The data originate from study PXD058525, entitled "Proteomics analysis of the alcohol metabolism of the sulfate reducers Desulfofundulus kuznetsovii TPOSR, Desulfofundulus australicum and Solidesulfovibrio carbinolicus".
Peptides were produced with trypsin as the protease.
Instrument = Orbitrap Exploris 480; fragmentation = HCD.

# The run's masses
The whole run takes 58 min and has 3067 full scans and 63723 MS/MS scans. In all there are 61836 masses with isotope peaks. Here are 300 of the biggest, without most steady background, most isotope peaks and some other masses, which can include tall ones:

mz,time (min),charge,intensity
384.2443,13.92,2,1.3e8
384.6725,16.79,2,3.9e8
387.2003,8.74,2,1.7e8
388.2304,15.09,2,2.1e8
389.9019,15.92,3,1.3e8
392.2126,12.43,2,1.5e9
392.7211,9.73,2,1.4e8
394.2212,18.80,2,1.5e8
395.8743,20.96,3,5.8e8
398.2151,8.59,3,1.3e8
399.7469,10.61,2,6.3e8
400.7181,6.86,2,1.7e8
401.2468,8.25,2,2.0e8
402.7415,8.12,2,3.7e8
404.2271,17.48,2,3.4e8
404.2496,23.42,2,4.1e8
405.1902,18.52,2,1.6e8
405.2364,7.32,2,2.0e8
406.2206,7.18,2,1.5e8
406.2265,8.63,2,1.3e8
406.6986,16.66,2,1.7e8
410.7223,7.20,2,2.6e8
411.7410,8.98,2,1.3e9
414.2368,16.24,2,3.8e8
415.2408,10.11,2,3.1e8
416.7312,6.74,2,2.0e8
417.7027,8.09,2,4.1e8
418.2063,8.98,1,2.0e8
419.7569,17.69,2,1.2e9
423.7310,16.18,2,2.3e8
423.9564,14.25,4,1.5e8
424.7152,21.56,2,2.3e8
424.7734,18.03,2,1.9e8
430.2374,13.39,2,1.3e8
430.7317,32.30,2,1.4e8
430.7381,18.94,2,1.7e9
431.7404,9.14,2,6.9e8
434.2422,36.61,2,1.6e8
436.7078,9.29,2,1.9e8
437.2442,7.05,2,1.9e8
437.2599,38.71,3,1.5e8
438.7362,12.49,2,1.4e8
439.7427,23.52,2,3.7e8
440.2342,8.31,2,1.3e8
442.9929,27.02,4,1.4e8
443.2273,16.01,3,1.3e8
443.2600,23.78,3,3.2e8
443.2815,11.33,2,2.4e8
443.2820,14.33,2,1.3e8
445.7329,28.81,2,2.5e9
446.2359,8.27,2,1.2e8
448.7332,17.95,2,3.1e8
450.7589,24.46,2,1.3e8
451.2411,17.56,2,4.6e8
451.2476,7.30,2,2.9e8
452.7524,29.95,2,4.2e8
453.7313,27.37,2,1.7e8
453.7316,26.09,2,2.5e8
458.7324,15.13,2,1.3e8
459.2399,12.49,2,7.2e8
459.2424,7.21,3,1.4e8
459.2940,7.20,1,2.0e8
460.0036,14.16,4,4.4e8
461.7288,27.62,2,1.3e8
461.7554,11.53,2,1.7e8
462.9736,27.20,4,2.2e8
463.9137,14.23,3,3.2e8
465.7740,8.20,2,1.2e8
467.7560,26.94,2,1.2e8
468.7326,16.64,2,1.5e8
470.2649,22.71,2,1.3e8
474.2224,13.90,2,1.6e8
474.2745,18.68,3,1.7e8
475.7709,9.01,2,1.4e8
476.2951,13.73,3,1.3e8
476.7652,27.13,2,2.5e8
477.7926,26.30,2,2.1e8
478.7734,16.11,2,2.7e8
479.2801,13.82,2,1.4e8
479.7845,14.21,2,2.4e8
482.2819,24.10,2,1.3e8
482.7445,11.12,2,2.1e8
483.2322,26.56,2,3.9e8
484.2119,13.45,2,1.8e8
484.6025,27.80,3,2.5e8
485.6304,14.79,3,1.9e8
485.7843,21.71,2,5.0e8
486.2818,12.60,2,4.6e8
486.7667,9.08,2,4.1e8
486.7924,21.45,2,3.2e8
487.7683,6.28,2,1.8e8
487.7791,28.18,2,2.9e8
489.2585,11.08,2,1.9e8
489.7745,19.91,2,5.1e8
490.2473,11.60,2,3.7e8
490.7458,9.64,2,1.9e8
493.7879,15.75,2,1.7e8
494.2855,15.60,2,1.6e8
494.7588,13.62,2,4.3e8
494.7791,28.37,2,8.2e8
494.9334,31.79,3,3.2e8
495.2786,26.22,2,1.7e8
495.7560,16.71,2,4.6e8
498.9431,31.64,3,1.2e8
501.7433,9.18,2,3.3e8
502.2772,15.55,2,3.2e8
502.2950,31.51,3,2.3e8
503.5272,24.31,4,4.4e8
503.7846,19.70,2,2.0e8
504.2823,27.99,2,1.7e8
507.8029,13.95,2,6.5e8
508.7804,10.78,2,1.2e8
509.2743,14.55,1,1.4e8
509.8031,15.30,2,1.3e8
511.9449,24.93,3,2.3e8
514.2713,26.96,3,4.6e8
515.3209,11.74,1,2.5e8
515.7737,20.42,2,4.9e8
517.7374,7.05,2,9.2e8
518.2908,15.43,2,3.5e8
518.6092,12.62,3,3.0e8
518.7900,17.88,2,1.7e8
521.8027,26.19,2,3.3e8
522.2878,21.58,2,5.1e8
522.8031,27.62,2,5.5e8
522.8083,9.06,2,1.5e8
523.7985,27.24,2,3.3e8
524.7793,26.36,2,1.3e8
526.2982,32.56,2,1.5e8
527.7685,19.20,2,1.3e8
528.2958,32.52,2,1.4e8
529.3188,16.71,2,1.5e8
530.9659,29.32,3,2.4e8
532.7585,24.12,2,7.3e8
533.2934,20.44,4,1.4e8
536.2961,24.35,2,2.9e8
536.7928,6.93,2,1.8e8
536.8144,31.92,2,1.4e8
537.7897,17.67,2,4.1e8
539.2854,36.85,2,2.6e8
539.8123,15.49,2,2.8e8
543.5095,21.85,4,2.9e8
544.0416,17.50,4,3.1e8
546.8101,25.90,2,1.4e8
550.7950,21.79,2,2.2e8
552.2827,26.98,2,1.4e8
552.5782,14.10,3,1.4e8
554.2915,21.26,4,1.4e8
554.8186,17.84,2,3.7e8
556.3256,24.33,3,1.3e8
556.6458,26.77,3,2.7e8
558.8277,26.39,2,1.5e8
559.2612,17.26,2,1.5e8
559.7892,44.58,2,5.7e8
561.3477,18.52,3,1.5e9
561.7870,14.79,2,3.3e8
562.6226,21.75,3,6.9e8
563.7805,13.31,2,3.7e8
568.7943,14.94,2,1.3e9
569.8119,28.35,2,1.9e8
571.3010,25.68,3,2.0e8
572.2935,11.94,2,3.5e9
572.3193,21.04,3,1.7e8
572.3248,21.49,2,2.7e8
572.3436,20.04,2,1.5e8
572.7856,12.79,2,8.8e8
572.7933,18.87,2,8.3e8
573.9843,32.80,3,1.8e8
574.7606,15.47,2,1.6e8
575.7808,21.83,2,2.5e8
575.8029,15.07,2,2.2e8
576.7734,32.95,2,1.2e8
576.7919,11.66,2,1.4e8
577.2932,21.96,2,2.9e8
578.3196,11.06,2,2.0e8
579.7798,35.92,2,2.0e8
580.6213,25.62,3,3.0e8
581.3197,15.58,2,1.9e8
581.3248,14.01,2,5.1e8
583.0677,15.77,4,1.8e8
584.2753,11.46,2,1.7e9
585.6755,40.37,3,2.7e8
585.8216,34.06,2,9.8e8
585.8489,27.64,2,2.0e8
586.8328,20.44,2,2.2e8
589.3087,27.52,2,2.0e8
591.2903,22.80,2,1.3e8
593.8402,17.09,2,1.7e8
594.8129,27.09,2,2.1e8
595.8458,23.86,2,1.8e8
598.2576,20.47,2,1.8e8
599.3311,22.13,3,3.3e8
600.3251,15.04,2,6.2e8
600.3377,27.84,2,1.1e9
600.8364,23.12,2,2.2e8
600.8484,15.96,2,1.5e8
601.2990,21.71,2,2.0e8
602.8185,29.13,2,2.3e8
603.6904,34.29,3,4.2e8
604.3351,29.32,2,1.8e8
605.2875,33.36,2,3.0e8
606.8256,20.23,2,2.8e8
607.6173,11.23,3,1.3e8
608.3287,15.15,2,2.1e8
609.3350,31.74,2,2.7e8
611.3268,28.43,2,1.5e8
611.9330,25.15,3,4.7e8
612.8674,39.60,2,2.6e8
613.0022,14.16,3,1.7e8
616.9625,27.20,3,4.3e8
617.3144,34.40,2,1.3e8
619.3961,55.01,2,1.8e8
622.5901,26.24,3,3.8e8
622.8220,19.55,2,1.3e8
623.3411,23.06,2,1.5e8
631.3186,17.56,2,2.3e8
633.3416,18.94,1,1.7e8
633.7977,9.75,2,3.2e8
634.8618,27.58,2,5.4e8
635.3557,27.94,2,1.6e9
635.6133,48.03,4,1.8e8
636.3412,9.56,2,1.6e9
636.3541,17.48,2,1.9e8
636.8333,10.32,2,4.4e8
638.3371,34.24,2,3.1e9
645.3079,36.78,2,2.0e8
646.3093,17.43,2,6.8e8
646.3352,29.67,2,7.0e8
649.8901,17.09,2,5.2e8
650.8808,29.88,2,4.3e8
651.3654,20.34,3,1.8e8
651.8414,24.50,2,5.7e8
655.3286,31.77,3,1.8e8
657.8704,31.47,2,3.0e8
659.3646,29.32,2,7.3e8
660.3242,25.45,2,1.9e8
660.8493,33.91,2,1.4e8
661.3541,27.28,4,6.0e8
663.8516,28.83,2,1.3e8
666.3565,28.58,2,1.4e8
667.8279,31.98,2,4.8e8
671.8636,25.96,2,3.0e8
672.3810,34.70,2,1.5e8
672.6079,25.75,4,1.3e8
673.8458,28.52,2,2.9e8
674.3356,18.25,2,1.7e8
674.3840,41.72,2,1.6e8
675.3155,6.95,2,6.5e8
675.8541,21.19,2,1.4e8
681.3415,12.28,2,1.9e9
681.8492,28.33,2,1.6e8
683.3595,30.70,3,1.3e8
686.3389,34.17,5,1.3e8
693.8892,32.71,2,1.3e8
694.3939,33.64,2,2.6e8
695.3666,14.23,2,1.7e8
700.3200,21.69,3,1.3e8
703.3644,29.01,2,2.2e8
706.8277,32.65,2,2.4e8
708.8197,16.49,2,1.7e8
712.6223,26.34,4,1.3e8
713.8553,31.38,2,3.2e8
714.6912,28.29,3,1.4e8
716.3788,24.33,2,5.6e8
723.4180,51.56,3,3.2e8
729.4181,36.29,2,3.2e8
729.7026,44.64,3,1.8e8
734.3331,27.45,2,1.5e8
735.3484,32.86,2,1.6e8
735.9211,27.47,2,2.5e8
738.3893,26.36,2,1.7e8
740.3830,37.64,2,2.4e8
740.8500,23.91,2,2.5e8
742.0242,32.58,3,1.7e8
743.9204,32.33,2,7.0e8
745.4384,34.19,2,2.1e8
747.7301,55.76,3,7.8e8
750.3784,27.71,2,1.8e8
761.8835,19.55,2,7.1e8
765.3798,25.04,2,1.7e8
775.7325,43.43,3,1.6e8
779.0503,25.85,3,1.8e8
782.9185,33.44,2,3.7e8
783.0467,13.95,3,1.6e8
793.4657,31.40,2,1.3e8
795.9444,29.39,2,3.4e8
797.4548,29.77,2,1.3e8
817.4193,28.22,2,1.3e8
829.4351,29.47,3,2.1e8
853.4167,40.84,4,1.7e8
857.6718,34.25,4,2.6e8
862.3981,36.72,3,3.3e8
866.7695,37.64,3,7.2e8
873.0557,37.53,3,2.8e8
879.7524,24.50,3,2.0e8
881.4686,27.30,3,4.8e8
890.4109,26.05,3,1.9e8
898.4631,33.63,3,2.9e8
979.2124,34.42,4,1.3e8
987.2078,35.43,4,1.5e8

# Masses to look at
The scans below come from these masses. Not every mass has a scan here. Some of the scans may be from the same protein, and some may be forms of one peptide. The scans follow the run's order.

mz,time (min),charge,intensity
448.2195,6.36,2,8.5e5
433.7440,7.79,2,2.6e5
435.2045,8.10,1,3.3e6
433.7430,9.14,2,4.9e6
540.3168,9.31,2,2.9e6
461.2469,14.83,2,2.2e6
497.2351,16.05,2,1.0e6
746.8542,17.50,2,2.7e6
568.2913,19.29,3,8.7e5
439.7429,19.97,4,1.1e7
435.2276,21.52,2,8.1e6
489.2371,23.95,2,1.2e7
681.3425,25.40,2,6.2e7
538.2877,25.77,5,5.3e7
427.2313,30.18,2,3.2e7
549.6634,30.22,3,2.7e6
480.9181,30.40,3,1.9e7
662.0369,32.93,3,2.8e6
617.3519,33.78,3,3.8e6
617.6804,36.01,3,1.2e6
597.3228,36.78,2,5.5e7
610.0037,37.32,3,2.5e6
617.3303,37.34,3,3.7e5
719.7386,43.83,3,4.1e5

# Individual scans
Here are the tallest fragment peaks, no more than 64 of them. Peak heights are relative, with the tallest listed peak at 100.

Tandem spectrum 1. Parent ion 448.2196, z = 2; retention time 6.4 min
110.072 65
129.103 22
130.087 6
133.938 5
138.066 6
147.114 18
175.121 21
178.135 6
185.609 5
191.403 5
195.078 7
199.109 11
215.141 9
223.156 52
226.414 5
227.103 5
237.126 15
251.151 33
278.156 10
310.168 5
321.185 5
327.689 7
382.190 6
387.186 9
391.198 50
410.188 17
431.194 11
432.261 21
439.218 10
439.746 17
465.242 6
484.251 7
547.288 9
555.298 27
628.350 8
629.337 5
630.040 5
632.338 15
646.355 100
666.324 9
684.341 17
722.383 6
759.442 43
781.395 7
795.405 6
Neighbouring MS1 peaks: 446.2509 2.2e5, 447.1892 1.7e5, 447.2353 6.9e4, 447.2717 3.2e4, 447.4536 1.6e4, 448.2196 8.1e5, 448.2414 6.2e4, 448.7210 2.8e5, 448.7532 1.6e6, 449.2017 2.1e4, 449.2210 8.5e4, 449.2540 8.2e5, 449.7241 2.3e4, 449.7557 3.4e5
Rank 1: NPEAEAHK
Probability: 0.95
Source protein: Transaldolase (C3Y92_19340, A0A4P6HR27, Solidesulfovibrio carbinolicus)
Assignments: immonium H 110.07; y7++ 391.20; y5+ 555.30; y1-H2O+ 129.10; y1+ 147.11; y6+ 684.34; precursor-H2O++ 439.22; y5++ 278.16; y6-H2O+ 666.32; b2-NH3+ 195.08; y7+ 781.40; y4+ 484.25; y1-NH3+ 130.09; y7-H2O++ 382.19

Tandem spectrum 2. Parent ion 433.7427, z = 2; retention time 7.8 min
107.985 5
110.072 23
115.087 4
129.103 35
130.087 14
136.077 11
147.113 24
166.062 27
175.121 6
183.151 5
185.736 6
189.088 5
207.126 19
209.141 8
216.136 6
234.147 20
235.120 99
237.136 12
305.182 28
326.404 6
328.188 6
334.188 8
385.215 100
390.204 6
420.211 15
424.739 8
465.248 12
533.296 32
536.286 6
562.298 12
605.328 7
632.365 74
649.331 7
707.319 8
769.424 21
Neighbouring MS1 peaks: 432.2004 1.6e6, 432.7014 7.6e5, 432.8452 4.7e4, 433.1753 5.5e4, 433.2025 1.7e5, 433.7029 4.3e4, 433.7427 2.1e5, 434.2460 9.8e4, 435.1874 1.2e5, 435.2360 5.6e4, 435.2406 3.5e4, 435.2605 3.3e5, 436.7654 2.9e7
Rank 1: PHVIDASK
Probability: 0.99
Source protein: NADH-quinone oxidoreductase subunit F (C3Y92_00835, A0A4P6HFD4, Solidesulfovibrio carbinolicus)
Assignments: y7++ 385.22; b2+ 235.12; y6+ 632.37; y1-H2O+ 129.10; y5+ 533.30; y3+ 305.18; y1+ 147.11; immonium H 110.07; y7+ 769.42; y2+ 234.15; a2+ 207.13; y4+ 420.21; y1-NH3+ 130.09; int. HV 237.14; b5+ 562.30; int. HVID 465.25; int. HV-CO 209.14; b3+ 334.19; precursor-H2O++ 424.74; y2-H2O+ 216.14; int. VID 328.19

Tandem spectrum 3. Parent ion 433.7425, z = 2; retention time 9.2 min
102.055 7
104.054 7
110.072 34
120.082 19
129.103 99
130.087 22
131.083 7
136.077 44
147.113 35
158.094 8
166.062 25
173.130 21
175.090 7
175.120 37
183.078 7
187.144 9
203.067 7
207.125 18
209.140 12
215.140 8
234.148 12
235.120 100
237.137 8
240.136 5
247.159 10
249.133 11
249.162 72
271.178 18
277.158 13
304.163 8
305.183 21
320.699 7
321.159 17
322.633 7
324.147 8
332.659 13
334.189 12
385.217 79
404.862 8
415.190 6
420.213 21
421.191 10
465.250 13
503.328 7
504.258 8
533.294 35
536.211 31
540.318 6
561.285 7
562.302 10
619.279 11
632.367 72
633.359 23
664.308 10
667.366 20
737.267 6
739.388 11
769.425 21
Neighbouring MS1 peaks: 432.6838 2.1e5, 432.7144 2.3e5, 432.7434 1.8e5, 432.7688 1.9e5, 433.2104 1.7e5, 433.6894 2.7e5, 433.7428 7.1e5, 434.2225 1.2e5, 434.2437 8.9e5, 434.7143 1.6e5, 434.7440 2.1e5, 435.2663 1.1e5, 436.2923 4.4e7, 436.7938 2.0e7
The same precursor as scan 2. Recurring here: that scan's y1+, y2+, y3+, y4+, y5+, y6+, y7+ and y7++.
Rank 1: PHVIDASK
Probability: 0.99
Source protein: NADH-quinone oxidoreductase subunit F (C3Y92_00835, A0A4P6HFD4, Solidesulfovibrio carbinolicus)
Assignments: b2+ 235.12; y1-H2O+ 129.10; y7++ 385.22; y6+ 632.37; y1+ 147.11; y5+ 533.29; immonium H 110.07; y1-NH3+ 130.09; y4+ 420.21; y3+ 305.18; y7+ 769.43; a2+ 207.13; int. HVID 465.25; y2+ 234.15; int. HV-CO 209.14; b3+ 334.19; b5+ 562.30; int. HV 237.14

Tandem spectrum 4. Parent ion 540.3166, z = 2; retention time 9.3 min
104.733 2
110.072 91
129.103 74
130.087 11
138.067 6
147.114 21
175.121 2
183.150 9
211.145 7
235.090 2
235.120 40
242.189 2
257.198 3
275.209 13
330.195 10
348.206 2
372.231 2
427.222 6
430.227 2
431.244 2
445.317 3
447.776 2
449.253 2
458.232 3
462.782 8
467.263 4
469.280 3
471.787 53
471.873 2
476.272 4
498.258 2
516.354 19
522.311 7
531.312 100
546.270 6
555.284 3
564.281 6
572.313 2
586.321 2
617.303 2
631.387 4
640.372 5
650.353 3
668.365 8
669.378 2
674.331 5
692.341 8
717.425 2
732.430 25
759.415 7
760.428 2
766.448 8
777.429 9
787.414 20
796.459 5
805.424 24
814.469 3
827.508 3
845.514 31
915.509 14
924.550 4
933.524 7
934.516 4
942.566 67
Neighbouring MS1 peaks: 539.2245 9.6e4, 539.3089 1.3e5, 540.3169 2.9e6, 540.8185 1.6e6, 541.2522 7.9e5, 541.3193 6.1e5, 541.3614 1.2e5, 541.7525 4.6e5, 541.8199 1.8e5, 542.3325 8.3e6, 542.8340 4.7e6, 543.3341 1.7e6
Rank 1: HPLTDAGLKK
Probability: 0.99
Source protein: Transaldolase (C3Y92_19340, A0A4P6HR27, Solidesulfovibrio carbinolicus)
Assignments: precursor-H2O++ 531.31; immonium H 110.07; y1-H2O+ 129.10; y9+ 942.57; y9++ 471.79; b2+ 235.12; y8+ 845.51; y7+ 732.43; b8+ 805.42; y1+ 147.11; b8-H2O+ 787.41; y5+ 516.35; b9-H2O+ 915.51; y2+ 275.21; y1-NH3+ 130.09; b3-H2O+ 330.20; int. PL-CO 183.15; a8+ 777.43; y9-H2O++ 462.78; b7+ 692.34; b9+ 933.52; int. PL 211.15; int. PLTD 427.22; b5-H2O+ 546.27; b5+ 564.28; b7-H2O+ 674.33; b9++ 467.26; y6+ 631.39; y9-H2O+ 924.55; y4+ 445.32; y2-H2O+ 257.20; y8-H2O+ 827.51; int. PLTDAG 555.28; b3+ 348.21; b6-H2O+ 617.30; b4+ 449.25; b4-H2O+ 431.24; int. LK 242.19; int. PLTDA 498.26

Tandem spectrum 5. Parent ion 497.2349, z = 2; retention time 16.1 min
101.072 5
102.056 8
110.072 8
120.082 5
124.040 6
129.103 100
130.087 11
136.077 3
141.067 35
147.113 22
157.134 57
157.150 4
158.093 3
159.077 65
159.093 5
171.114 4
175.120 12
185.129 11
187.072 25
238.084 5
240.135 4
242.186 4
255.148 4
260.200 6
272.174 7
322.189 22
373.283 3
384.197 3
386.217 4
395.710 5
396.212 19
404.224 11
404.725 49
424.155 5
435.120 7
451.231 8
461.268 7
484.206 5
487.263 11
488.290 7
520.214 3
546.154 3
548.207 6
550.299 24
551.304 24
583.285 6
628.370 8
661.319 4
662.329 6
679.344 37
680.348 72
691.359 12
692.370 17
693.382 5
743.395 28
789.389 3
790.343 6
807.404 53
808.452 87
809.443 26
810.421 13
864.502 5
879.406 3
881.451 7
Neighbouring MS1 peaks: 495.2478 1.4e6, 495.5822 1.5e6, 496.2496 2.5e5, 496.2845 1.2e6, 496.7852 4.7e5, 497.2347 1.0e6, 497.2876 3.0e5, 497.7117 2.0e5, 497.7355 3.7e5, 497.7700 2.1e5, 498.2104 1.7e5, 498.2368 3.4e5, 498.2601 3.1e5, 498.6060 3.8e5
Rank 1: GEDGM[+15.9949]DLIK
Probability: 0.99
Source protein: Transaldolase (C3Y92_19340, A0A4P6HR27, Solidesulfovibrio carbinolicus)
Assignments: y1-H2O+ 129.10; a2+ 159.08; y7+ 807.40; y7-CH4SO+ 743.40; b2+ 187.07; y1+ 147.11; y6+ 692.37; y1-NH3+ 130.09; immonium E 102.06; y6-CH4SO+ 628.37; y2+ 260.20; y2-H2O+ 242.19; y7-H2O+ 789.39; y3+ 373.28

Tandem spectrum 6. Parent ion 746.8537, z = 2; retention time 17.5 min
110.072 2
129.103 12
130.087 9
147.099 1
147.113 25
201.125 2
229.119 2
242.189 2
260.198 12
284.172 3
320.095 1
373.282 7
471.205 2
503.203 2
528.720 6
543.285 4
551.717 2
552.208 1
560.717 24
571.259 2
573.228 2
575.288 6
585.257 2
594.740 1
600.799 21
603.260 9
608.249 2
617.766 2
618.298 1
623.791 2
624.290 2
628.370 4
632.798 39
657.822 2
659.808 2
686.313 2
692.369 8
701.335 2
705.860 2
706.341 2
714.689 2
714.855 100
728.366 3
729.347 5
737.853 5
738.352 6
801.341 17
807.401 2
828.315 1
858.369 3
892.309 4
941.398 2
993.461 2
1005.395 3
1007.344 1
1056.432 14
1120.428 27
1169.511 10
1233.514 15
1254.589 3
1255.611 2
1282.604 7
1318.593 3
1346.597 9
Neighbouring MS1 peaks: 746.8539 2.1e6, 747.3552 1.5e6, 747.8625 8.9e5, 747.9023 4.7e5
Against scan 5, this peptide measures about 499.24 Da heavier. Shared peaks include that scan's y1+, y2+, y3+, y6+ and y7+. Shifted by that mass: that scan's b2+ to 686.31 (b6+ here).
Rank 1: LDDRGEDGM[+15.9949]DLIK
Probability: 0.99
Source protein: Transaldolase (C3Y92_19340, A0A4P6HR27, Solidesulfovibrio carbinolicus)
Assignments: precursor-CH4SO++ 714.86; y11++ 632.80; b10+ 1120.43; y1+ 147.11; b10++ 560.72; y11-CH4SO++ 600.80; b7+ 801.34; b11+ 1233.51; b10-CH4SO+ 1056.43; y2+ 260.20; y1-H2O+ 129.10; b11-CH4SO+ 1169.51; b12+ 1346.60; y1-NH3+ 130.09; y6+ 692.37; y3+ 373.28; b12-CH4SO+ 1282.60; y10++ 575.29; precursor-H2O++ isotope 738.35; precursor-H2O++ 737.85; y10-CH4SO++ 543.29; y6-CH4SO+ 628.37; b9+ 1005.40; b8+ 858.37; a12+ 1318.59; b10-H2O++ 551.72; b9-CH4SO+ 941.40; b6+ 686.31; b2+ 229.12; y9+ 993.46; y7+ 807.40; a2+ 201.13; b11-H2O++ 608.25; y11-NH3++ 624.29; b9++ 503.20; y11-H2O++ 623.79; y2-H2O+ 242.19; b10-NH3++ 552.21; int. DGM[+15.9949] 320.10

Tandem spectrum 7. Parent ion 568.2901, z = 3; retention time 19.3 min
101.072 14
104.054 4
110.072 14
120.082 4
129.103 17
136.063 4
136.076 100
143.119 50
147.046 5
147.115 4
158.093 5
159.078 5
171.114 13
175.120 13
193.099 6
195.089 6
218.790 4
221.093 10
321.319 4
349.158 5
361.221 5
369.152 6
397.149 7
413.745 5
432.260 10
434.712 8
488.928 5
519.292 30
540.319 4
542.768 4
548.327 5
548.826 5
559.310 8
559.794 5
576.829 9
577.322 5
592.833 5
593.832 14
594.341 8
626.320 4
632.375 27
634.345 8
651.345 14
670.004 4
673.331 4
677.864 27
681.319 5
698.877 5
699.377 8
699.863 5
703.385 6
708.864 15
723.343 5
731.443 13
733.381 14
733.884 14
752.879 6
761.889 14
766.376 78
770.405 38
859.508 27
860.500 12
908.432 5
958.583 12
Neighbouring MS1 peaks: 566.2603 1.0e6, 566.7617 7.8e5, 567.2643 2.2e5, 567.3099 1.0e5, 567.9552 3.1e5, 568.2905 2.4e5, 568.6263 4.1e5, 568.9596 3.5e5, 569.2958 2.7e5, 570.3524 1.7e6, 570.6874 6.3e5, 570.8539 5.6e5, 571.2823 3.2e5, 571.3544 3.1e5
Rank 1: YGQSDGHVQVLSASVR
Probability: 0.99
Source protein: Transaldolase (C3Y92_19340, A0A4P6HR27, Solidesulfovibrio carbinolicus)
Assignments: immonium Y 136.08; y15++ 770.41; y5+ 519.29; y13++ 677.86; y6+ 632.38; y8+ 859.51; immonium H 110.07; y15-NH3++ 761.89; immonium Q 101.07; y14-NH3++ isotope 733.88; y14-NH3++ 733.38; y1+ 175.12; y7+ 731.44; y9+ 958.58; y4+ 432.26; b2+ 221.09; y11++ 576.83; y12++ 634.35; int. SDGH 397.15; a2+ 193.10; int. GH 195.09; y10++ isotope 548.83; y3+ 361.22; y10++ 548.33; b3+ 349.16; y1-NH3+ 158.09; int. SA 159.08

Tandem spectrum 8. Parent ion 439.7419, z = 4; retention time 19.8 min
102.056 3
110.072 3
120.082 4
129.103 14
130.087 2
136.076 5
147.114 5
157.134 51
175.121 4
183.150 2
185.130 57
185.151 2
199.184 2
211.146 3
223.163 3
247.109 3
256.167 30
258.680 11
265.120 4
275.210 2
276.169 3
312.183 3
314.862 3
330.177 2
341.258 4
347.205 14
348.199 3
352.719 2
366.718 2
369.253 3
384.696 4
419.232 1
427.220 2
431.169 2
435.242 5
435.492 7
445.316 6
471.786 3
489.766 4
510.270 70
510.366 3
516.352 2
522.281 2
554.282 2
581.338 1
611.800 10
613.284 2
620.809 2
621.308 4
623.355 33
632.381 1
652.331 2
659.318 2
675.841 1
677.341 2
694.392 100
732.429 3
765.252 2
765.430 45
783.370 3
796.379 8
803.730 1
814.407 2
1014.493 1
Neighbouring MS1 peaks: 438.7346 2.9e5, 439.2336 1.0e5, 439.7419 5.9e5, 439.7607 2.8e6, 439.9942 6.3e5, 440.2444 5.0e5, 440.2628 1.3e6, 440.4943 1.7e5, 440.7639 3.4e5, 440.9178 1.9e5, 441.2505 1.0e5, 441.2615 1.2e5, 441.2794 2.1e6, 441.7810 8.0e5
Relative to scan 4, this peptide measures about 676.32 Da heavier. Shared peaks include scan 4's y1+, y2+, y4+, y5+, y7+ and y9++.
Rank 1: EYDIRHPLTDAGLKK
Probability: 0.90
Source protein: Transaldolase (C3Y92_19340, A0A4P6HR27, Solidesulfovibrio carbinolicus)
Assignments: y1-H2O+ 129.10; y5++ 258.68; b10-H2O++ 611.80; b6-H2O+ 796.38; precursor-NH3++++ 435.49; y4+ 445.32; precursor-H2O++++ 435.24; y1+ 147.11; immonium Y 136.08; a2+ 265.12; y7+ 732.43; immonium H 110.07; y9++ 471.79; y4++ 223.16; a1+ 102.06; y9+++ 314.86; y1-NH3+ 130.09; y7++ 366.72; b10++ 620.81; b9-H2O++ 554.28; b5-H2O+ 659.32; y5+ 516.35; y2+ 275.21
Probably mixed in: LAALYATR/2 at m/z 439.76, with y1+ 175.12; b2+ 185.13; b3+ 256.17; y2+ 276.17; y3+ 347.21; b4+ 369.25; y4+ 510.27; y5+ 623.36; y6+ 694.39; y7+ 765.43

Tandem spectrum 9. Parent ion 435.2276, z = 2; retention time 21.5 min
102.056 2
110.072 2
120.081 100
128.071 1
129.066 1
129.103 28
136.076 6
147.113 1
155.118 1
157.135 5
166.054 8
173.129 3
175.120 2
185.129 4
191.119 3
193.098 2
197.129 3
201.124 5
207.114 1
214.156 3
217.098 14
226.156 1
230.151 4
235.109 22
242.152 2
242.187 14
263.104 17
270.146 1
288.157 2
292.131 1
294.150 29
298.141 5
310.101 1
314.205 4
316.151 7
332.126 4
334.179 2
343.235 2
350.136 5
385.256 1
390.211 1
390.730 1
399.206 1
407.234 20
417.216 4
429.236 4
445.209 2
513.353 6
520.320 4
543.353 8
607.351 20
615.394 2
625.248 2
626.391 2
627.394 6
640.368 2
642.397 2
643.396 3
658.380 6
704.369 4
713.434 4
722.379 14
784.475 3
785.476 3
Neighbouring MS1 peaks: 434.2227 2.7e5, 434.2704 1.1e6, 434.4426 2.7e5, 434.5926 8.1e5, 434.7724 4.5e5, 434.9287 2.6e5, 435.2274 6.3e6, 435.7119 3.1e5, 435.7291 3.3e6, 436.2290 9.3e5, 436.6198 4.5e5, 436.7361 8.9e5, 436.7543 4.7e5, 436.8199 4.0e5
Rank 1: FDSIIKM[+15.9949]
Probability: 0.99
Source protein: NADH-quinone oxidoreductase subunit F (C3Y92_00835, A0A4P6HFD4, Solidesulfovibrio carbinolicus)
Assignments: immonium F 120.08; y2+ 294.15; a2+ 235.11; y5+ 607.35; y3+ 407.23; b2+ 263.10; y6+ 722.38; int. IK 242.19; y5-CH4SO+ 543.35; y1+ 166.05; int. DSI 316.15; y6-CH4SO+ 658.38; int. SI 201.12; int. DSI-H2O 298.14; b3+ 350.14; y6-H2O+ 704.37; y2-CH4SO+ 230.15; b3-H2O+ 332.13; y4+ 520.32; int. DSII 429.24; int. SI-CO 173.13; y3-CH4SO+ 343.24; y1-CH4SO+ 102.06; b4-H2O+ 445.21; y3-NH3+ 390.21
Probably mixed in: LALGYAAEPIRK/3 at m/z 434.59, with y1+ 147.11; b2+ 185.13; y4+ 513.35; y5+ 642.40; y6+ 713.43; y7+ 784.48

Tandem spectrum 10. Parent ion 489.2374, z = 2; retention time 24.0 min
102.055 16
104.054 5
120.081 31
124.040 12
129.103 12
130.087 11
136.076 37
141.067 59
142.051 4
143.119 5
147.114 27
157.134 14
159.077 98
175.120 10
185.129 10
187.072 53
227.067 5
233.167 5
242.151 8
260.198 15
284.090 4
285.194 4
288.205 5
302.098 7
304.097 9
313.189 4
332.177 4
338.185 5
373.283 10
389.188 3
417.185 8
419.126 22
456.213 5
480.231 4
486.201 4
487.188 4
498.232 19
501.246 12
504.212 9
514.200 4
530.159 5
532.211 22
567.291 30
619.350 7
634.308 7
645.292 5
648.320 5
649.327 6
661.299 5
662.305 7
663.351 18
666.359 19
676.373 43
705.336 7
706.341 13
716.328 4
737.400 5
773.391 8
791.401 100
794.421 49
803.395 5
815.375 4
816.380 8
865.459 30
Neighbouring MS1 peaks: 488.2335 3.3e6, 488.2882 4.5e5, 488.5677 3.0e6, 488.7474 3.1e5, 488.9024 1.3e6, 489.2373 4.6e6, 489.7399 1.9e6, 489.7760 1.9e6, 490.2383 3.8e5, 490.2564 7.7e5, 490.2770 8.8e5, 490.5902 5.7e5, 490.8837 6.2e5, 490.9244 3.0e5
Against scan 5, this peptide measures about 16.00 Da lighter. Shared peaks include scan 5's b2+, y1+, y2+ and y3+. Shifted by that mass: scan 5's y6+ to 676.37, y7+ to 791.40.
Rank 1: GEDGMDLIK
Probability: 0.99
Source protein: Transaldolase (C3Y92_19340, A0A4P6HR27, Solidesulfovibrio carbinolicus)
Assignments: y7+ 791.40; a2+ 159.08; b2+ 187.07; y6+ 676.37; y1+ 147.11; int. DGMD 419.13; immonium E 102.06; y2+ 260.20; y1-H2O+ 129.10; y1-NH3+ 130.09; y3+ 373.28; int. DGM 304.10; int. GMDL 417.19; y7-H2O+ 773.39; y5+ 619.35; b3+ 302.10; immonium M 104.05; b3-H2O+ 284.09; precursor-H2O++ 480.23
Probably mixed in: IAGAVGFSTR/2 at m/z 489.77, with y1+ 175.12; b2+ 185.13; b3+ 242.15; b4+ 313.19; y5+ 567.29; y6+ 666.36; y7+ 737.40; y8+ 794.42; y9+ 865.46

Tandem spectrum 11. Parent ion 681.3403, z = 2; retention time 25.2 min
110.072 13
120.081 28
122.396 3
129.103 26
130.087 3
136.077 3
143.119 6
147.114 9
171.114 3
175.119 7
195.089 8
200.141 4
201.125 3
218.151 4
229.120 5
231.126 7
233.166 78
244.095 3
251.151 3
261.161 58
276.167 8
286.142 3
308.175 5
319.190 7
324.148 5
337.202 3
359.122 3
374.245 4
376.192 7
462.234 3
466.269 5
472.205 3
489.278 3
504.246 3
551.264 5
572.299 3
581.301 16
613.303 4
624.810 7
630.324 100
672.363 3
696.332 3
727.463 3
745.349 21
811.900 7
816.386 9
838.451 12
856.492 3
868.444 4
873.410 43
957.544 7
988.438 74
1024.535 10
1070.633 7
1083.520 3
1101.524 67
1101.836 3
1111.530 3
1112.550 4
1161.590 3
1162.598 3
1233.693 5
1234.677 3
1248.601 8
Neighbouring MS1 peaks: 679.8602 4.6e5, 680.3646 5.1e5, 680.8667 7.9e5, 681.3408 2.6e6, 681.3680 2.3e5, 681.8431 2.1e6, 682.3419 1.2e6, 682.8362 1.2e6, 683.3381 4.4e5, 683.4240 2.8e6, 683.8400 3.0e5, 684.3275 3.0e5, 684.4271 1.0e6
Rank 1: IFLDGADPQETR
Probability: 0.99
Source protein: Transaldolase (C3Y92_19340, A0A4P6HR27, Solidesulfovibrio carbinolicus)
Assignments: y5+ 630.32; a2+ 233.17; y9+ 988.44; y10+ 1101.52; b2+ 261.16; y8+ 873.41; immonium F 120.08; y6+ 745.35; y7+ 816.39; y11+ 1248.60; y2+ 276.17; y1+ 175.12; y10++ 551.26; int. LD 229.12; y5-NH3+ 613.30; b3+ 374.25; int. LD-CO 201.13; int. DGAD 359.12; y10-H2O+ 1083.52; int. DGA 244.10; int. LDG 286.14; b4+ 489.28

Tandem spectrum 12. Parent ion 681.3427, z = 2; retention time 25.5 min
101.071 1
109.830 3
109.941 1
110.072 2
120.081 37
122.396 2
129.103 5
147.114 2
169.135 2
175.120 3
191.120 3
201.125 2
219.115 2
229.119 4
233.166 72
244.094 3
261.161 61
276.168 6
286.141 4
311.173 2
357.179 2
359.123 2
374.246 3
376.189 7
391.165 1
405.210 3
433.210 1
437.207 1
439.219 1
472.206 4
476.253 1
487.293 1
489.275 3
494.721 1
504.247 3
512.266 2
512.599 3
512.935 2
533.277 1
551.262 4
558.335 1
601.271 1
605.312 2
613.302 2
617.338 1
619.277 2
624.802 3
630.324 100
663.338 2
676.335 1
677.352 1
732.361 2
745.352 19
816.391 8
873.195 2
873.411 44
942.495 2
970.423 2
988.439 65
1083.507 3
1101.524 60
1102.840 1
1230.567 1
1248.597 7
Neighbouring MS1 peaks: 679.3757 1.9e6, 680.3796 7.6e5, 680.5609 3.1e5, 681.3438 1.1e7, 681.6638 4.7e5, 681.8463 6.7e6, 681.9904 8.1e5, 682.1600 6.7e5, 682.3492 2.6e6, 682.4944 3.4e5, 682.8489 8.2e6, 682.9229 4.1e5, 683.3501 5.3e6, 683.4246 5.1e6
Same precursor as scan 11 and at about the same time. Recurring here: that scan's y5+, y6+, y7+, y8+, y9+, y10+, y10++ and y11+.
Rank 1: IFLDGADPQETR
Probability: 0.99
Source protein: Transaldolase (C3Y92_19340, A0A4P6HR27, Solidesulfovibrio carbinolicus)
Assignments: y5+ 630.32; a2+ 233.17; y9+ 988.44; b2+ 261.16; y10+ 1101.52; y8+ 873.41; immonium F 120.08; y6+ 745.35; y7+ 816.39; y11+ 1248.60; int. FLD 376.19; y2+ 276.17; int. LD 229.12; y10++ 551.26; int. LDG 286.14; y11++ 624.80; b4+ 489.28; y10-H2O+ 1083.51; y3+ 405.21; y1+ 175.12; b3+ 374.25; int. DGA 244.09; y9-H2O+ 970.42; int. DGAD 359.12; int. LDGA 357.18; b7+ 732.36; int. LD-CO 201.13; y5-NH3+ 613.30; immonium Q 101.07; int. FLDG 433.21; y9++ 494.72; b6+ 617.34; y8++ 437.21

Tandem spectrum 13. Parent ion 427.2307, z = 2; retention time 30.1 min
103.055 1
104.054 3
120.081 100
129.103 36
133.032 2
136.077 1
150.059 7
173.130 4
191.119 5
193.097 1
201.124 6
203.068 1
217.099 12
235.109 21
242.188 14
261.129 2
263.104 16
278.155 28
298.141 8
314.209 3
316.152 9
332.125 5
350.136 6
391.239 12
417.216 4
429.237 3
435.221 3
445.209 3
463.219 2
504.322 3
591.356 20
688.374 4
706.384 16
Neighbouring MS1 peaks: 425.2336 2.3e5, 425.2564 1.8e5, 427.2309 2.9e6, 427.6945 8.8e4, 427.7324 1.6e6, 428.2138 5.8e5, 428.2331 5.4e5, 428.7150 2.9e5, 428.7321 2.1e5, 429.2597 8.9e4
Relative to scan 9, this peptide measures about 15.99 Da lighter. Recurring here: that scan's b2+ and b3+. Moved by the same mass: scan 9's y1+ to 150.06, y2+ to 278.16, y3+ to 391.24, y4+ to 504.32, y5+ to 591.36.
Rank 1: FDSIIKM
Probability: 0.99
Source protein: NADH-quinone oxidoreductase subunit F (C3Y92_00835, A0A4P6HFD4, Solidesulfovibrio carbinolicus)
Assignments: immonium F 120.08; y2+ 278.16; a2+ 235.11; y5+ 591.36; b2+ 263.10; y6+ 706.38; int. IK 242.19; y3+ 391.24; int. DSI 316.15; int. DSI-H2O 298.14; y1+ 150.06; int. SI 201.12; b3+ 350.14; b3-H2O+ 332.13; int. SI-CO 173.13; y6-H2O+ 688.37; b4-H2O+ 445.21; int. DSII 429.24; immonium M 104.05; y4+ 504.32; int. SII 314.21; y2-NH3+ 261.13; b4+ 463.22; int. DS 203.07

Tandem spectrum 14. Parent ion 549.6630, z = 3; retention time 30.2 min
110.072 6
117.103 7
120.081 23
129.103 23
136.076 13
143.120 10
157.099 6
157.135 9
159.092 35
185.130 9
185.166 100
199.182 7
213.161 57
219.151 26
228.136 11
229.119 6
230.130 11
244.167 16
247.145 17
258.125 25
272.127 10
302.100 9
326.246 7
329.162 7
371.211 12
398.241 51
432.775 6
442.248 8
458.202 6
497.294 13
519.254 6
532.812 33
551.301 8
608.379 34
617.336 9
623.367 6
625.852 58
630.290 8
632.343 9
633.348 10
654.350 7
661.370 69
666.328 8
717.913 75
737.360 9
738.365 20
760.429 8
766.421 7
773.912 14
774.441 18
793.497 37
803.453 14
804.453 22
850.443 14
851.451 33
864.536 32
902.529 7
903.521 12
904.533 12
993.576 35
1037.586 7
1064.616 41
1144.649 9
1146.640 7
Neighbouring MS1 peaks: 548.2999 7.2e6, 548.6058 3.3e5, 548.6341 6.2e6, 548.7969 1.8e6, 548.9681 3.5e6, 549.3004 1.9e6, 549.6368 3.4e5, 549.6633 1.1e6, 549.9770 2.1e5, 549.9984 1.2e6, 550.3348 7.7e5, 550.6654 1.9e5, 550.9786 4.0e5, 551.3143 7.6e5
Rank 1: VLLAWAEAGKPIPGPK
Probability: 0.99
Source protein: Transaldolase (C3Y92_19340, A0A4P6HR27, Solidesulfovibrio carbinolicus)
Assignments: a2+ 185.17; y14++ 717.91; y13++ 661.37; y12++ 625.85; b2+ 213.16; y4+ 398.24; y11+ 1064.62; y8+ 793.50; y10+ 993.58; immonium W 159.09; y6+ 608.38; y11++ 532.81; y9+ 864.54; int. AW 258.13; y1-H2O+ 129.10; y2+ 244.17; y10++ 497.29; int. LAW 371.21; int. AW-CO 230.13; int. AEA 272.13; int. LA-CO 157.14; y12-NH3++ 617.34; int. LA 185.13; int. LAWA 442.25; b3+ 326.25; int. AWA 329.16; y9++ 432.78; int. AWAE 458.20
Probably mixed in: FVLADVYNR/2 at m/z 548.80, with b2+ 247.15; y4+ 551.30; y5+ 666.33; y6+ 737.36; y7+ 850.44

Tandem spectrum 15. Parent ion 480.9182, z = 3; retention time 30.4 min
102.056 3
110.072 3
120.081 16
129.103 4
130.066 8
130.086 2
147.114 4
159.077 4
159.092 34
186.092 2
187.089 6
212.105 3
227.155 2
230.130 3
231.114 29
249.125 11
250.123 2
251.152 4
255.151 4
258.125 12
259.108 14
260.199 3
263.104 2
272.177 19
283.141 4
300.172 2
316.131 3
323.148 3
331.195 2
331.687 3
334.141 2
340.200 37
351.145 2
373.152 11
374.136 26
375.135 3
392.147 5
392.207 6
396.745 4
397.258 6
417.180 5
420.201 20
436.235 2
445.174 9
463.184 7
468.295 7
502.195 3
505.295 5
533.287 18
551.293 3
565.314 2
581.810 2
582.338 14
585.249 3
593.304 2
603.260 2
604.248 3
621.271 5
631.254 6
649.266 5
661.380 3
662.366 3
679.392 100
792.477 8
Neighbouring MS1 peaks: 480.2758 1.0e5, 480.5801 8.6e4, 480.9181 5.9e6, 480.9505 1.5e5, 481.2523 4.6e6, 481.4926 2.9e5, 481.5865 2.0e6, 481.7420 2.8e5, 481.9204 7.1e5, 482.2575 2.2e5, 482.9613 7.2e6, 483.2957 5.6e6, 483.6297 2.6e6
Rank 1: EFDAWIPNAHIK
Probability: 0.99
Source protein: Transaldolase (C3Y92_19340, A0A4P6HR27, Solidesulfovibrio carbinolicus)
Assignments: y6+ 679.39; y6++ 340.20; immonium W 159.09; b3-H2O+ 374.14; int. PNAH 420.20; int. WI-CO 272.18; int. PNAHI 533.29; immonium F 120.08; b2-H2O+ 259.11; y5+ 582.34; int. AW 258.13; a2+ 249.13; int. DAW 373.15; b4-H2O+ 445.17; y7+ 792.48; y4+ 468.30; b4+ 463.18; y3+ 397.26; b5-H2O+ 631.25; a5+ 621.27; b3+ 392.15; b5+ 649.27; y1+ 147.11; y7++ 396.75; int. PNA 283.14; int. HI 251.15; y1-H2O+ 129.10; y6-NH3+ 662.37; y6-NH3++ 331.69; immonium H 110.07; int. AW-CO 230.13; a1+ 102.06; int. PN 212.11; int. NAH 323.15; y2+ 260.20; int. NAHI 436.24; y1-NH3+ 130.09; int. WI 300.17; int. FD 263.10; y5-NH3+ 565.31; int. FDA 334.14

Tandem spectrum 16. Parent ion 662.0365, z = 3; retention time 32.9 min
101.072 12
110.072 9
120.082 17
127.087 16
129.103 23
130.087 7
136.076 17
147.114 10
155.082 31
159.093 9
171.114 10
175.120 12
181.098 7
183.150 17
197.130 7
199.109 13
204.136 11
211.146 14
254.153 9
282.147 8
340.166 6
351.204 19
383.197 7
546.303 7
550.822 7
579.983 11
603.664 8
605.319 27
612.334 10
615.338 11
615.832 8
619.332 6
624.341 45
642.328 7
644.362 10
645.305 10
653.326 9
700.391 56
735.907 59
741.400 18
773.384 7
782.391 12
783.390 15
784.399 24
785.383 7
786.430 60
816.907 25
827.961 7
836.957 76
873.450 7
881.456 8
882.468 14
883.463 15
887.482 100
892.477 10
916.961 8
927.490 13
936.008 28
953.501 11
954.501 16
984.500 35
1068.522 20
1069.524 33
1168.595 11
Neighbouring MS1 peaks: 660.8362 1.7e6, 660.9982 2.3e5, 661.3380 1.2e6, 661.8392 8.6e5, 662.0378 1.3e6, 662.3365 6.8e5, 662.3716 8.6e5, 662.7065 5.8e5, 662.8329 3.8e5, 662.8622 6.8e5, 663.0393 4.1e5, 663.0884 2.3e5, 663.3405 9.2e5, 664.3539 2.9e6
Rank 1: LPTTTAGLEAAAVLTGEGRR
Probability: 0.90
Source protein: Transaldolase (C3Y92_19340, A0A4P6HR27, Solidesulfovibrio carbinolicus)
Assignments: y18++ 887.48; y17++ 836.96; y16++ 786.43; y15++ 735.91; y14++ 700.39; b7-H2O+ 624.34; y19++ 936.01; a2+ 183.15; b2+ 211.15; int. PT 199.11; y19-NH3++ 927.49; y1+ 175.12; y12++ 615.34; int. GL 171.11; int. PT-H2O 181.10

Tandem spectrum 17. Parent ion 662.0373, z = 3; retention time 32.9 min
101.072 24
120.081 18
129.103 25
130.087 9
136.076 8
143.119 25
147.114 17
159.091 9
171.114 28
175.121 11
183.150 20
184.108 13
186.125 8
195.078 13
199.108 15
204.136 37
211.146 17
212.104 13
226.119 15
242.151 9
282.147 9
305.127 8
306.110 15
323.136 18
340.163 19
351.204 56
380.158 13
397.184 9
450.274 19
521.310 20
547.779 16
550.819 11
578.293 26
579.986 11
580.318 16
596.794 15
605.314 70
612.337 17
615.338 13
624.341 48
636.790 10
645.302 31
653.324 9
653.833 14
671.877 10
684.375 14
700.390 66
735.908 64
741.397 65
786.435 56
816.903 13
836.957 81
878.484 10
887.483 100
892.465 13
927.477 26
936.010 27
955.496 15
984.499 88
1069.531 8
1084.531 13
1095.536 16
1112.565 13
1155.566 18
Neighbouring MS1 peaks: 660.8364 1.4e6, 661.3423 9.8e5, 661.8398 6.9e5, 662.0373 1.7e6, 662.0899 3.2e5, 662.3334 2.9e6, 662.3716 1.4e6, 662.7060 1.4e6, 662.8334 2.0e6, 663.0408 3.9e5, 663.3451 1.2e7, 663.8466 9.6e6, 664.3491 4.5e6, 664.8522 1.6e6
Same precursor as scan 16 and at about the same time. Recurring here: scan 16's y1+, y12++, y14++, y15++, y16++, y17++, y18++ and y19++.
Rank 1: LPTTTAGLEAAAVLTGEGRR
Probability: 0.99
Source protein: Transaldolase (C3Y92_19340, A0A4P6HR27, Solidesulfovibrio carbinolicus)
Assignments: y18++ 887.48; y17++ 836.96; y14++ 700.39; y15++ 735.91; y16++ 786.44; b7-H2O+ 624.34; y19++ 936.01; a2+ 183.15; b2+ 211.15; y12++ 615.34; y1+ 175.12; y11++ 550.82; y13++ 671.88; y18-H2O++ 878.48; int. AGL 242.15

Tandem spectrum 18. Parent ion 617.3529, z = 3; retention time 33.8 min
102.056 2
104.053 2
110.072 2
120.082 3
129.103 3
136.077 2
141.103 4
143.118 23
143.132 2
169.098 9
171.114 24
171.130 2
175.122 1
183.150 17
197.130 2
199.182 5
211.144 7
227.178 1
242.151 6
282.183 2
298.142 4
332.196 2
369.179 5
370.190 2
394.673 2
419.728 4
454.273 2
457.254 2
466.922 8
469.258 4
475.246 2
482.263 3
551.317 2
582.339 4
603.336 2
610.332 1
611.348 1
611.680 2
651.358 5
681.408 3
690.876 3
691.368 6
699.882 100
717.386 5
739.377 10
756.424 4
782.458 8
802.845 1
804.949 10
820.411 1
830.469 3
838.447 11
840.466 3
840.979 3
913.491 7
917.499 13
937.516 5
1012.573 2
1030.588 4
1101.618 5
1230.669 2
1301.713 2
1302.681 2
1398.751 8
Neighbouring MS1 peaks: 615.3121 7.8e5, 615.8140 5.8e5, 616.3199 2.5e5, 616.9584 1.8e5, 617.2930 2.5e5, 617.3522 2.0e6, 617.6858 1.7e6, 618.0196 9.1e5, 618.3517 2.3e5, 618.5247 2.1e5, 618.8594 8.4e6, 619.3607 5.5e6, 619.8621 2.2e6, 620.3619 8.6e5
Rank 1: GLAPIPAEALSLNKNWR
Probability: 0.99
Source protein: Transaldolase (C3Y92_19340, A0A4P6HR27, Solidesulfovibrio carbinolicus)
Assignments: y12++ 699.88; b2+ 171.11; a2+ 143.12; int. PI-CO 183.15; y7+ 917.50; b16++ 838.45; y14++ 804.95; int. AP 169.10; y12+ 1398.75; int. PI 211.14; b3+ 242.15; y12-NH3++ 691.37; int. PAEA 369.18; y11++ 651.36; y9+ 1101.62; y5+ 717.39; y8+ 1030.59; int. PAE 298.14; int. AP-CO 141.10; y13++ 756.42; y15++ 840.47; y6+ 830.47; y12-H2O++ 690.88; int. PAEAL 482.26; y9++ 551.32; y8-H2O+ 1012.57; y10+ 1230.67; y3+ 475.25; precursor-NH3+++ 611.68; y11+ 1301.71; y4+ 603.34; int. LAP 282.18; immonium E 102.06; precursor-H2O+++ 611.35; y1+ 175.12
Probably mixed in: EGRPAVEVVMTVLHAGGK/3 at m/z 617.34, with y4+ 332.20; y5+ 469.26; y6+ 582.34; b6+ 610.33; y7+ 681.41; b7+ 739.38; y8+ 782.46; y9+ 913.49; b9+ 937.52

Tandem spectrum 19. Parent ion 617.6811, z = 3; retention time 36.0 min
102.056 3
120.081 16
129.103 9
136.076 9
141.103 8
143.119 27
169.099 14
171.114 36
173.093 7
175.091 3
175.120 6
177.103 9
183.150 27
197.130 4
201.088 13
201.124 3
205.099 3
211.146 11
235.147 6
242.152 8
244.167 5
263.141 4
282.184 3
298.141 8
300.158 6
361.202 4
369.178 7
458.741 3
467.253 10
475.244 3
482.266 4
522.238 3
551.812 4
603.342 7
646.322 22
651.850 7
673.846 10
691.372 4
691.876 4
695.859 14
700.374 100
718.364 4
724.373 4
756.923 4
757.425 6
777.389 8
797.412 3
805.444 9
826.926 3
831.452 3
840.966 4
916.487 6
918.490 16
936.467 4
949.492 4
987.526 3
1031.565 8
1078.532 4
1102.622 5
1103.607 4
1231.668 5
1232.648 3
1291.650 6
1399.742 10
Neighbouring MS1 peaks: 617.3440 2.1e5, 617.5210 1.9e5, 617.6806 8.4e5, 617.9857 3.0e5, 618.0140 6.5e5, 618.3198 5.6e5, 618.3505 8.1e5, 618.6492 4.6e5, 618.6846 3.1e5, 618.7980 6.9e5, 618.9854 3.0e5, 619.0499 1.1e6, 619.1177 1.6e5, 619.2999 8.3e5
Against scan 18, this peptide measures about 0.98 Da heavier. Recurring here: that scan's b2+, b3+, y1+, y3+ and y4+. Shifted by that mass: that scan's y5+ to 718.36, y6+ to 831.45, y7+ to 918.49, y8+ to 1031.57, y9+ to 1102.62.
Rank 1: GLAPIPAEALSLN[+0.9840]KNWR
Probability: 0.99
Source protein: Transaldolase (C3Y92_19340, A0A4P6HR27, Solidesulfovibrio carbinolicus)
Assignments: y12++ 700.37; b2+ 171.11; a2+ 143.12; int. PI-CO 183.15; y7+ 918.49; int. AP 169.10; int. AE 201.09; int. PI 211.15; y12+ 1399.74; y14++ 805.44; int. PAE 298.14; int. AP-CO 141.10; y8+ 1031.57; b3+ 242.15; int. PAEA 369.18; y11++ 651.85; int. AE-CO 173.09; y4+ 603.34; y1+ 175.12; y13++ isotope 757.43; y9+ 1102.62; b13-NH3+ 1231.67; y12-H2O++ isotope 691.88; y2+ 361.20; y5+ 718.36; y13++ 756.92; y9++ 551.81; y12-H2O++ 691.37; y15++ 840.97; int. PAEAL 482.27; y3+ 475.24; int. LS 201.12; int. LAP 282.18; immonium E 102.06; y6+ 831.45

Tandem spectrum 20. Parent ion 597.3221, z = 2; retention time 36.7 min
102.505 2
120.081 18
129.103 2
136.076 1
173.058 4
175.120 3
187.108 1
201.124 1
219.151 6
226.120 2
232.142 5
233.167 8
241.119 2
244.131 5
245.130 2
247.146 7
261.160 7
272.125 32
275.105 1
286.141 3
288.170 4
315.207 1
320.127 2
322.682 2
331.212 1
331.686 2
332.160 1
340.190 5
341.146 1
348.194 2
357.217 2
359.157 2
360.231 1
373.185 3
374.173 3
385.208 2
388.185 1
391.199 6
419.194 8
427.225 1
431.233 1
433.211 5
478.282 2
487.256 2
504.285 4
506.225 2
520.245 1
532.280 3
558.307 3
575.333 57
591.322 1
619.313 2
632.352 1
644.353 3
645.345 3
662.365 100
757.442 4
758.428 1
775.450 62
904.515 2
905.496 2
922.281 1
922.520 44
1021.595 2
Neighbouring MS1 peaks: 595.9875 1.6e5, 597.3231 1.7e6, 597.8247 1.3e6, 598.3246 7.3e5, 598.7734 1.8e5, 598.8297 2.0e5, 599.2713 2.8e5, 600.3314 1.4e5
Rank 1: GDVFLSPFVGR
Probability: 0.99
Source protein: Transaldolase (C3Y92_19340, A0A4P6HR27, Solidesulfovibrio carbinolicus)
Assignments: y6+ 662.37; y7+ 775.45; y5+ 575.33; y8+ 922.52; b3+ 272.13; immonium F 120.08; int. FL-CO 233.17; b4+ 419.19; int. VF 247.15; int. FL 261.16; a4+ 391.20; int. VF-CO 219.15; y2+ 232.14; a3+ 244.13; y5++ 288.17; b2+ 173.06; a5+ 504.29; y7-H2O+ 757.44; y6-NH3+ 645.35; y6-H2O+ 644.35; b5+ 532.28; y5-NH3+ 558.31; y1+ 175.12; y6-H2O++ 322.68; y8-H2O+ 904.52; int. PF 245.13; y4+ 478.28; b6+ 619.31; y9+ 1021.60; int. FLS 348.19; y6++ 331.69; y8-NH3+ 905.50; y3+ 331.21; int. LS 201.12; int. SPF 332.16; int. SPFV 431.23; int. VFL 360.23; y7-NH3+ 758.43

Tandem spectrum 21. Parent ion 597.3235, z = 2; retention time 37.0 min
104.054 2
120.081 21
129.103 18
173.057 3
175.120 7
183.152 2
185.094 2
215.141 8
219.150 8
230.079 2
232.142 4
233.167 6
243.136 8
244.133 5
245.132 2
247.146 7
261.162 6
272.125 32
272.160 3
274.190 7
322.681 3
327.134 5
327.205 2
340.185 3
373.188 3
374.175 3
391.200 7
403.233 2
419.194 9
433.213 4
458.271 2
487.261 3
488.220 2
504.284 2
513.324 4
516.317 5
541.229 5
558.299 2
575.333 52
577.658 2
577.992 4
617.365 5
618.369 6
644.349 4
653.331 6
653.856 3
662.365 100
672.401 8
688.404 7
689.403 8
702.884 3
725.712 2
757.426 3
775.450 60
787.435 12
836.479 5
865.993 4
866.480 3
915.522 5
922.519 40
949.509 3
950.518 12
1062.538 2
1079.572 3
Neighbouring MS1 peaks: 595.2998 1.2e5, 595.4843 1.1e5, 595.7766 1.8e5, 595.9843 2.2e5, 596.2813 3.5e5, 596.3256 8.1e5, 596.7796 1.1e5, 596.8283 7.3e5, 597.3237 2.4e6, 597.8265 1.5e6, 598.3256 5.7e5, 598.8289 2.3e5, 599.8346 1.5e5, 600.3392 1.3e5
The same precursor as scan 20 and at about the same time. Shared peaks include that scan's b3+, b4+, y1+, y2+, y5+, y6+, y7+ and y8+.
Rank 1: GDVFLSPFVGR
Probability: 0.99
Source protein: Transaldolase (C3Y92_19340, A0A4P6HR27, Solidesulfovibrio carbinolicus)
Assignments: y6+ 662.37; y7+ 775.45; y5+ 575.33; y8+ 922.52; b3+ 272.13; immonium F 120.08; b4+ 419.19; int. VF-CO 219.15; a4+ 391.20; y1+ 175.12; int. VF 247.15; int. FL-CO 233.17; int. FL 261.16; a3+ 244.13; y2+ 232.14; y6-H2O+ 644.35; b2+ 173.06; y6-H2O++ 322.68; int. PF 245.13; int. SP 185.09

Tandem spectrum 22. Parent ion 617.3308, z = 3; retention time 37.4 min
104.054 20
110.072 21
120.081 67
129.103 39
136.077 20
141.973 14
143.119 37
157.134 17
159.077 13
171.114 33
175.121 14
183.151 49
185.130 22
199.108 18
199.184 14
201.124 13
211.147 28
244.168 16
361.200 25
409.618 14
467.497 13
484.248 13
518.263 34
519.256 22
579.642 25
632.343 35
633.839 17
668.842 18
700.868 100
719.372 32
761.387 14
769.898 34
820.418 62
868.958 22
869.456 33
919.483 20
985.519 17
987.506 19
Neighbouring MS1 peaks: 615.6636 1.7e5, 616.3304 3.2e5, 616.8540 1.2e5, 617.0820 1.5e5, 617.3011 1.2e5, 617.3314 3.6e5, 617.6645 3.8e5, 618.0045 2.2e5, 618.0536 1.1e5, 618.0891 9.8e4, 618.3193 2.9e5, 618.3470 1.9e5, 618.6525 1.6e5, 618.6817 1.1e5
Rank 1: LPTTTAGLEAAAVLTGEGR, carrying a sodium ion in place of a proton (+21.982 Da) at an undetermined site
Probability: 0.40
Next best: another sequence or form 0.60
Source protein: Transaldolase (C3Y92_19340, A0A4P6HR27, Solidesulfovibrio carbinolicus), if the peptide is right
Assignments: y17++ 820.42; a2+ 183.15; y6+ 632.34; y16++ 769.90; y18++ isotope 869.46; y15++ 719.37; b2+ 211.15; y18++ 868.96; y5+ 519.26; y14++ 668.84; y16-NH3++ 761.39; y1+ 175.12

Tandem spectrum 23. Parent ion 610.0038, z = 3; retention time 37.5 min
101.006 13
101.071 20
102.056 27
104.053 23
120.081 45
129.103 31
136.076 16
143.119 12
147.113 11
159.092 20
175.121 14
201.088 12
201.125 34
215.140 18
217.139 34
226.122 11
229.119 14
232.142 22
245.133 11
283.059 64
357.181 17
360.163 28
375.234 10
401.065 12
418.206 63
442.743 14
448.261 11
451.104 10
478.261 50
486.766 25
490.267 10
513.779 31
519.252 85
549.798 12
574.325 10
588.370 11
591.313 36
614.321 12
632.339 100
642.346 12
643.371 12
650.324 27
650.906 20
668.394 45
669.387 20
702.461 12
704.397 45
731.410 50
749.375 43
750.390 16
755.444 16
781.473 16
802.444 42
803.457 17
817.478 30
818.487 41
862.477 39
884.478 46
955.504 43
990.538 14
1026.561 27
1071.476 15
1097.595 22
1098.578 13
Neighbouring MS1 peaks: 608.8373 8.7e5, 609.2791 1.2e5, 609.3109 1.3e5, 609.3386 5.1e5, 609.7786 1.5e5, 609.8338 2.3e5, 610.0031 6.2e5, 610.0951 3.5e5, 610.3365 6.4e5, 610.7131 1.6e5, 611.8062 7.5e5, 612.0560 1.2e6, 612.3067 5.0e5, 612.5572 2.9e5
Rank 1: LPTTTAGLEAAAVLTGEGR
Probability: 0.98
Source protein: Transaldolase (C3Y92_19340, A0A4P6HR27, Solidesulfovibrio carbinolicus)
Assignments: y6+ 632.34; y5+ 519.25; y4+ 418.21; y7+ 731.41; b9+ 884.48; b10+ 955.50; y8+ 802.44; b11+ 1026.56; immonium E 102.06; b12+ 1097.60; y2+ 232.14; y16-NH3++ 750.39; b8+ 755.44; y1+ 175.12; b7+ 642.35; y6-H2O+ 614.32

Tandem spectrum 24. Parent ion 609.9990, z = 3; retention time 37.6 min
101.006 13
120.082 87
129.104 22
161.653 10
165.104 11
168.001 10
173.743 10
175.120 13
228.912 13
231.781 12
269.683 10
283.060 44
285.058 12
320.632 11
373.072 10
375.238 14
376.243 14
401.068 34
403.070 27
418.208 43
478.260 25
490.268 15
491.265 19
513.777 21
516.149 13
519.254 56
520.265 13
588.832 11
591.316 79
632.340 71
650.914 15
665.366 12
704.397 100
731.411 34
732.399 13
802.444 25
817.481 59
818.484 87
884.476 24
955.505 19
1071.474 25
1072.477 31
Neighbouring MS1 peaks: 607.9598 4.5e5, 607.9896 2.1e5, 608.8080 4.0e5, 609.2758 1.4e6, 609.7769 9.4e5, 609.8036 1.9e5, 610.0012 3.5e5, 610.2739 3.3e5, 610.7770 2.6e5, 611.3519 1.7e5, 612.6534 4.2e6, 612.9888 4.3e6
The same precursor as scan 23 and at about the same time. Shared peaks include scan 23's b9+, b10+, y1+, y4+, y5+, y6+, y7+ and y8+.
Rank 1: LPTTTAGLEAAAVLTGEGR
Probability: 0.90
Source protein: Transaldolase (C3Y92_19340, A0A4P6HR27, Solidesulfovibrio carbinolicus)
Assignments: y6+ 632.34; y5+ 519.25; y4+ 418.21; y7+ 731.41; y8+ 802.44; b9+ 884.48; b10+ 955.51; y1+ 175.12

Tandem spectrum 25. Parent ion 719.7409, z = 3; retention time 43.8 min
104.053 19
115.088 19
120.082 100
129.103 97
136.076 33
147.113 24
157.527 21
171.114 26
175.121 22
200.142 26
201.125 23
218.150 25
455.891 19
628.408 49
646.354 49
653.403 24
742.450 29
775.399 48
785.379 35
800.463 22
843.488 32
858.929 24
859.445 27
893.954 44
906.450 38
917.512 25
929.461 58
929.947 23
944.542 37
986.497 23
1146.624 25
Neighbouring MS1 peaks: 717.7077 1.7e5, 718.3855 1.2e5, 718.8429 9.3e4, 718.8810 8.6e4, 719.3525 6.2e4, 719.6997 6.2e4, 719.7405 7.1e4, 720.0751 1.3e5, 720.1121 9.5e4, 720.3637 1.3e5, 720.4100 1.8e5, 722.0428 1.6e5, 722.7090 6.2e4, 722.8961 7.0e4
Rank 1: QVIAALGFLDGQTTNPSLLAK
Probability: 0.90
Source protein: Transaldolase (C3Y92_19340, A0A4P6HR27, Solidesulfovibrio carbinolicus)
Assignments: immonium F 120.08; y1-H2O+ 129.10; y6+ 628.41; y9+ 944.54; y8+ 843.49; y7+ 742.45; a2+ 200.14; y2+ 218.15; b7+ 653.40; y1+ 147.11; y2-NH3+ 201.13; b8+ 800.46

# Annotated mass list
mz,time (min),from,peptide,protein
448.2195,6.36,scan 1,NPEAEAHK,Transaldolase (A0A4P6HR27)
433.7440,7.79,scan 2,PHVIDASK,NADH-quinone oxidoreductase subunit F (A0A4P6HFD4)
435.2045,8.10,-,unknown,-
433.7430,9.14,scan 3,PHVIDASK,NADH-quinone oxidoreductase subunit F (A0A4P6HFD4)
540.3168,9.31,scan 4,HPLTDAGLKK,Transaldolase (A0A4P6HR27)
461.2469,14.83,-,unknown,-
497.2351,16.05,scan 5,GEDGM[+15.9949]DLIK,Transaldolase (A0A4P6HR27)
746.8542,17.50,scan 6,LDDRGEDGM[+15.9949]DLIK,Transaldolase (A0A4P6HR27)
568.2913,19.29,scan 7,YGQSDGHVQVLSASVR,Transaldolase (A0A4P6HR27)
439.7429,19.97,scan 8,EYDIRHPLTDAGLKK,Transaldolase (A0A4P6HR27)
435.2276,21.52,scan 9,FDSIIKM[+15.9949],NADH-quinone oxidoreductase subunit F (A0A4P6HFD4)
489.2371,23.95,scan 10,GEDGMDLIK,Transaldolase (A0A4P6HR27)
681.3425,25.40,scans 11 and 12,IFLDGADPQETR,Transaldolase (A0A4P6HR27)
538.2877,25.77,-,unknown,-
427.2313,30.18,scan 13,FDSIIKM,NADH-quinone oxidoreductase subunit F (A0A4P6HFD4)
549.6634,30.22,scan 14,VLLAWAEAGKPIPGPK,Transaldolase (A0A4P6HR27)
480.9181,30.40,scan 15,EFDAWIPNAHIK,Transaldolase (A0A4P6HR27)
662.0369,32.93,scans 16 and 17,LPTTTAGLEAAAVLTGEGRR,Transaldolase (A0A4P6HR27)
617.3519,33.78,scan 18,GLAPIPAEALSLNKNWR,Transaldolase (A0A4P6HR27)
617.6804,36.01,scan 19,GLAPIPAEALSLN[+0.9840]KNWR,Transaldolase (A0A4P6HR27)
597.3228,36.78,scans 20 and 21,GDVFLSPFVGR,Transaldolase (A0A4P6HR27)
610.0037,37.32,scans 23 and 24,LPTTTAGLEAAAVLTGEGR,Transaldolase (A0A4P6HR27)
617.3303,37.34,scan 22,"LPTTTAGLEAAAVLTGEGR plus a sodium ion in place of a proton (+21.982 Da), site not determined (only a guess)","Transaldolase (A0A4P6HR27), if the peptide is right"
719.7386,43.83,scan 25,QVIAALGFLDGQTTNPSLLAK,Transaldolase (A0A4P6HR27)

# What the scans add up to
- Scans 1, 4, 5, 6, 7, 8, 10, 11, 12, 14, 15, 16, 17, 18, 19, 20, 21, 23, 24 and 25: 14 peptides of Transaldolase (C3Y92_19340, A0A4P6HR27, Solidesulfovibrio carbinolicus). These scans cover residues 10-50, 102-133, 158-181, 187-202, 224-239 and 246-277 of its 290 residues. Scan 22 may belong here too.
- Scans 2, 3, 9 and 13: 2 peptides of NADH-quinone oxidoreductase subunit F (C3Y92_00835, A0A4P6HFD4, Solidesulfovibrio carbinolicus). These scans cover residues 464-471 and 484-490 of its 490 residues.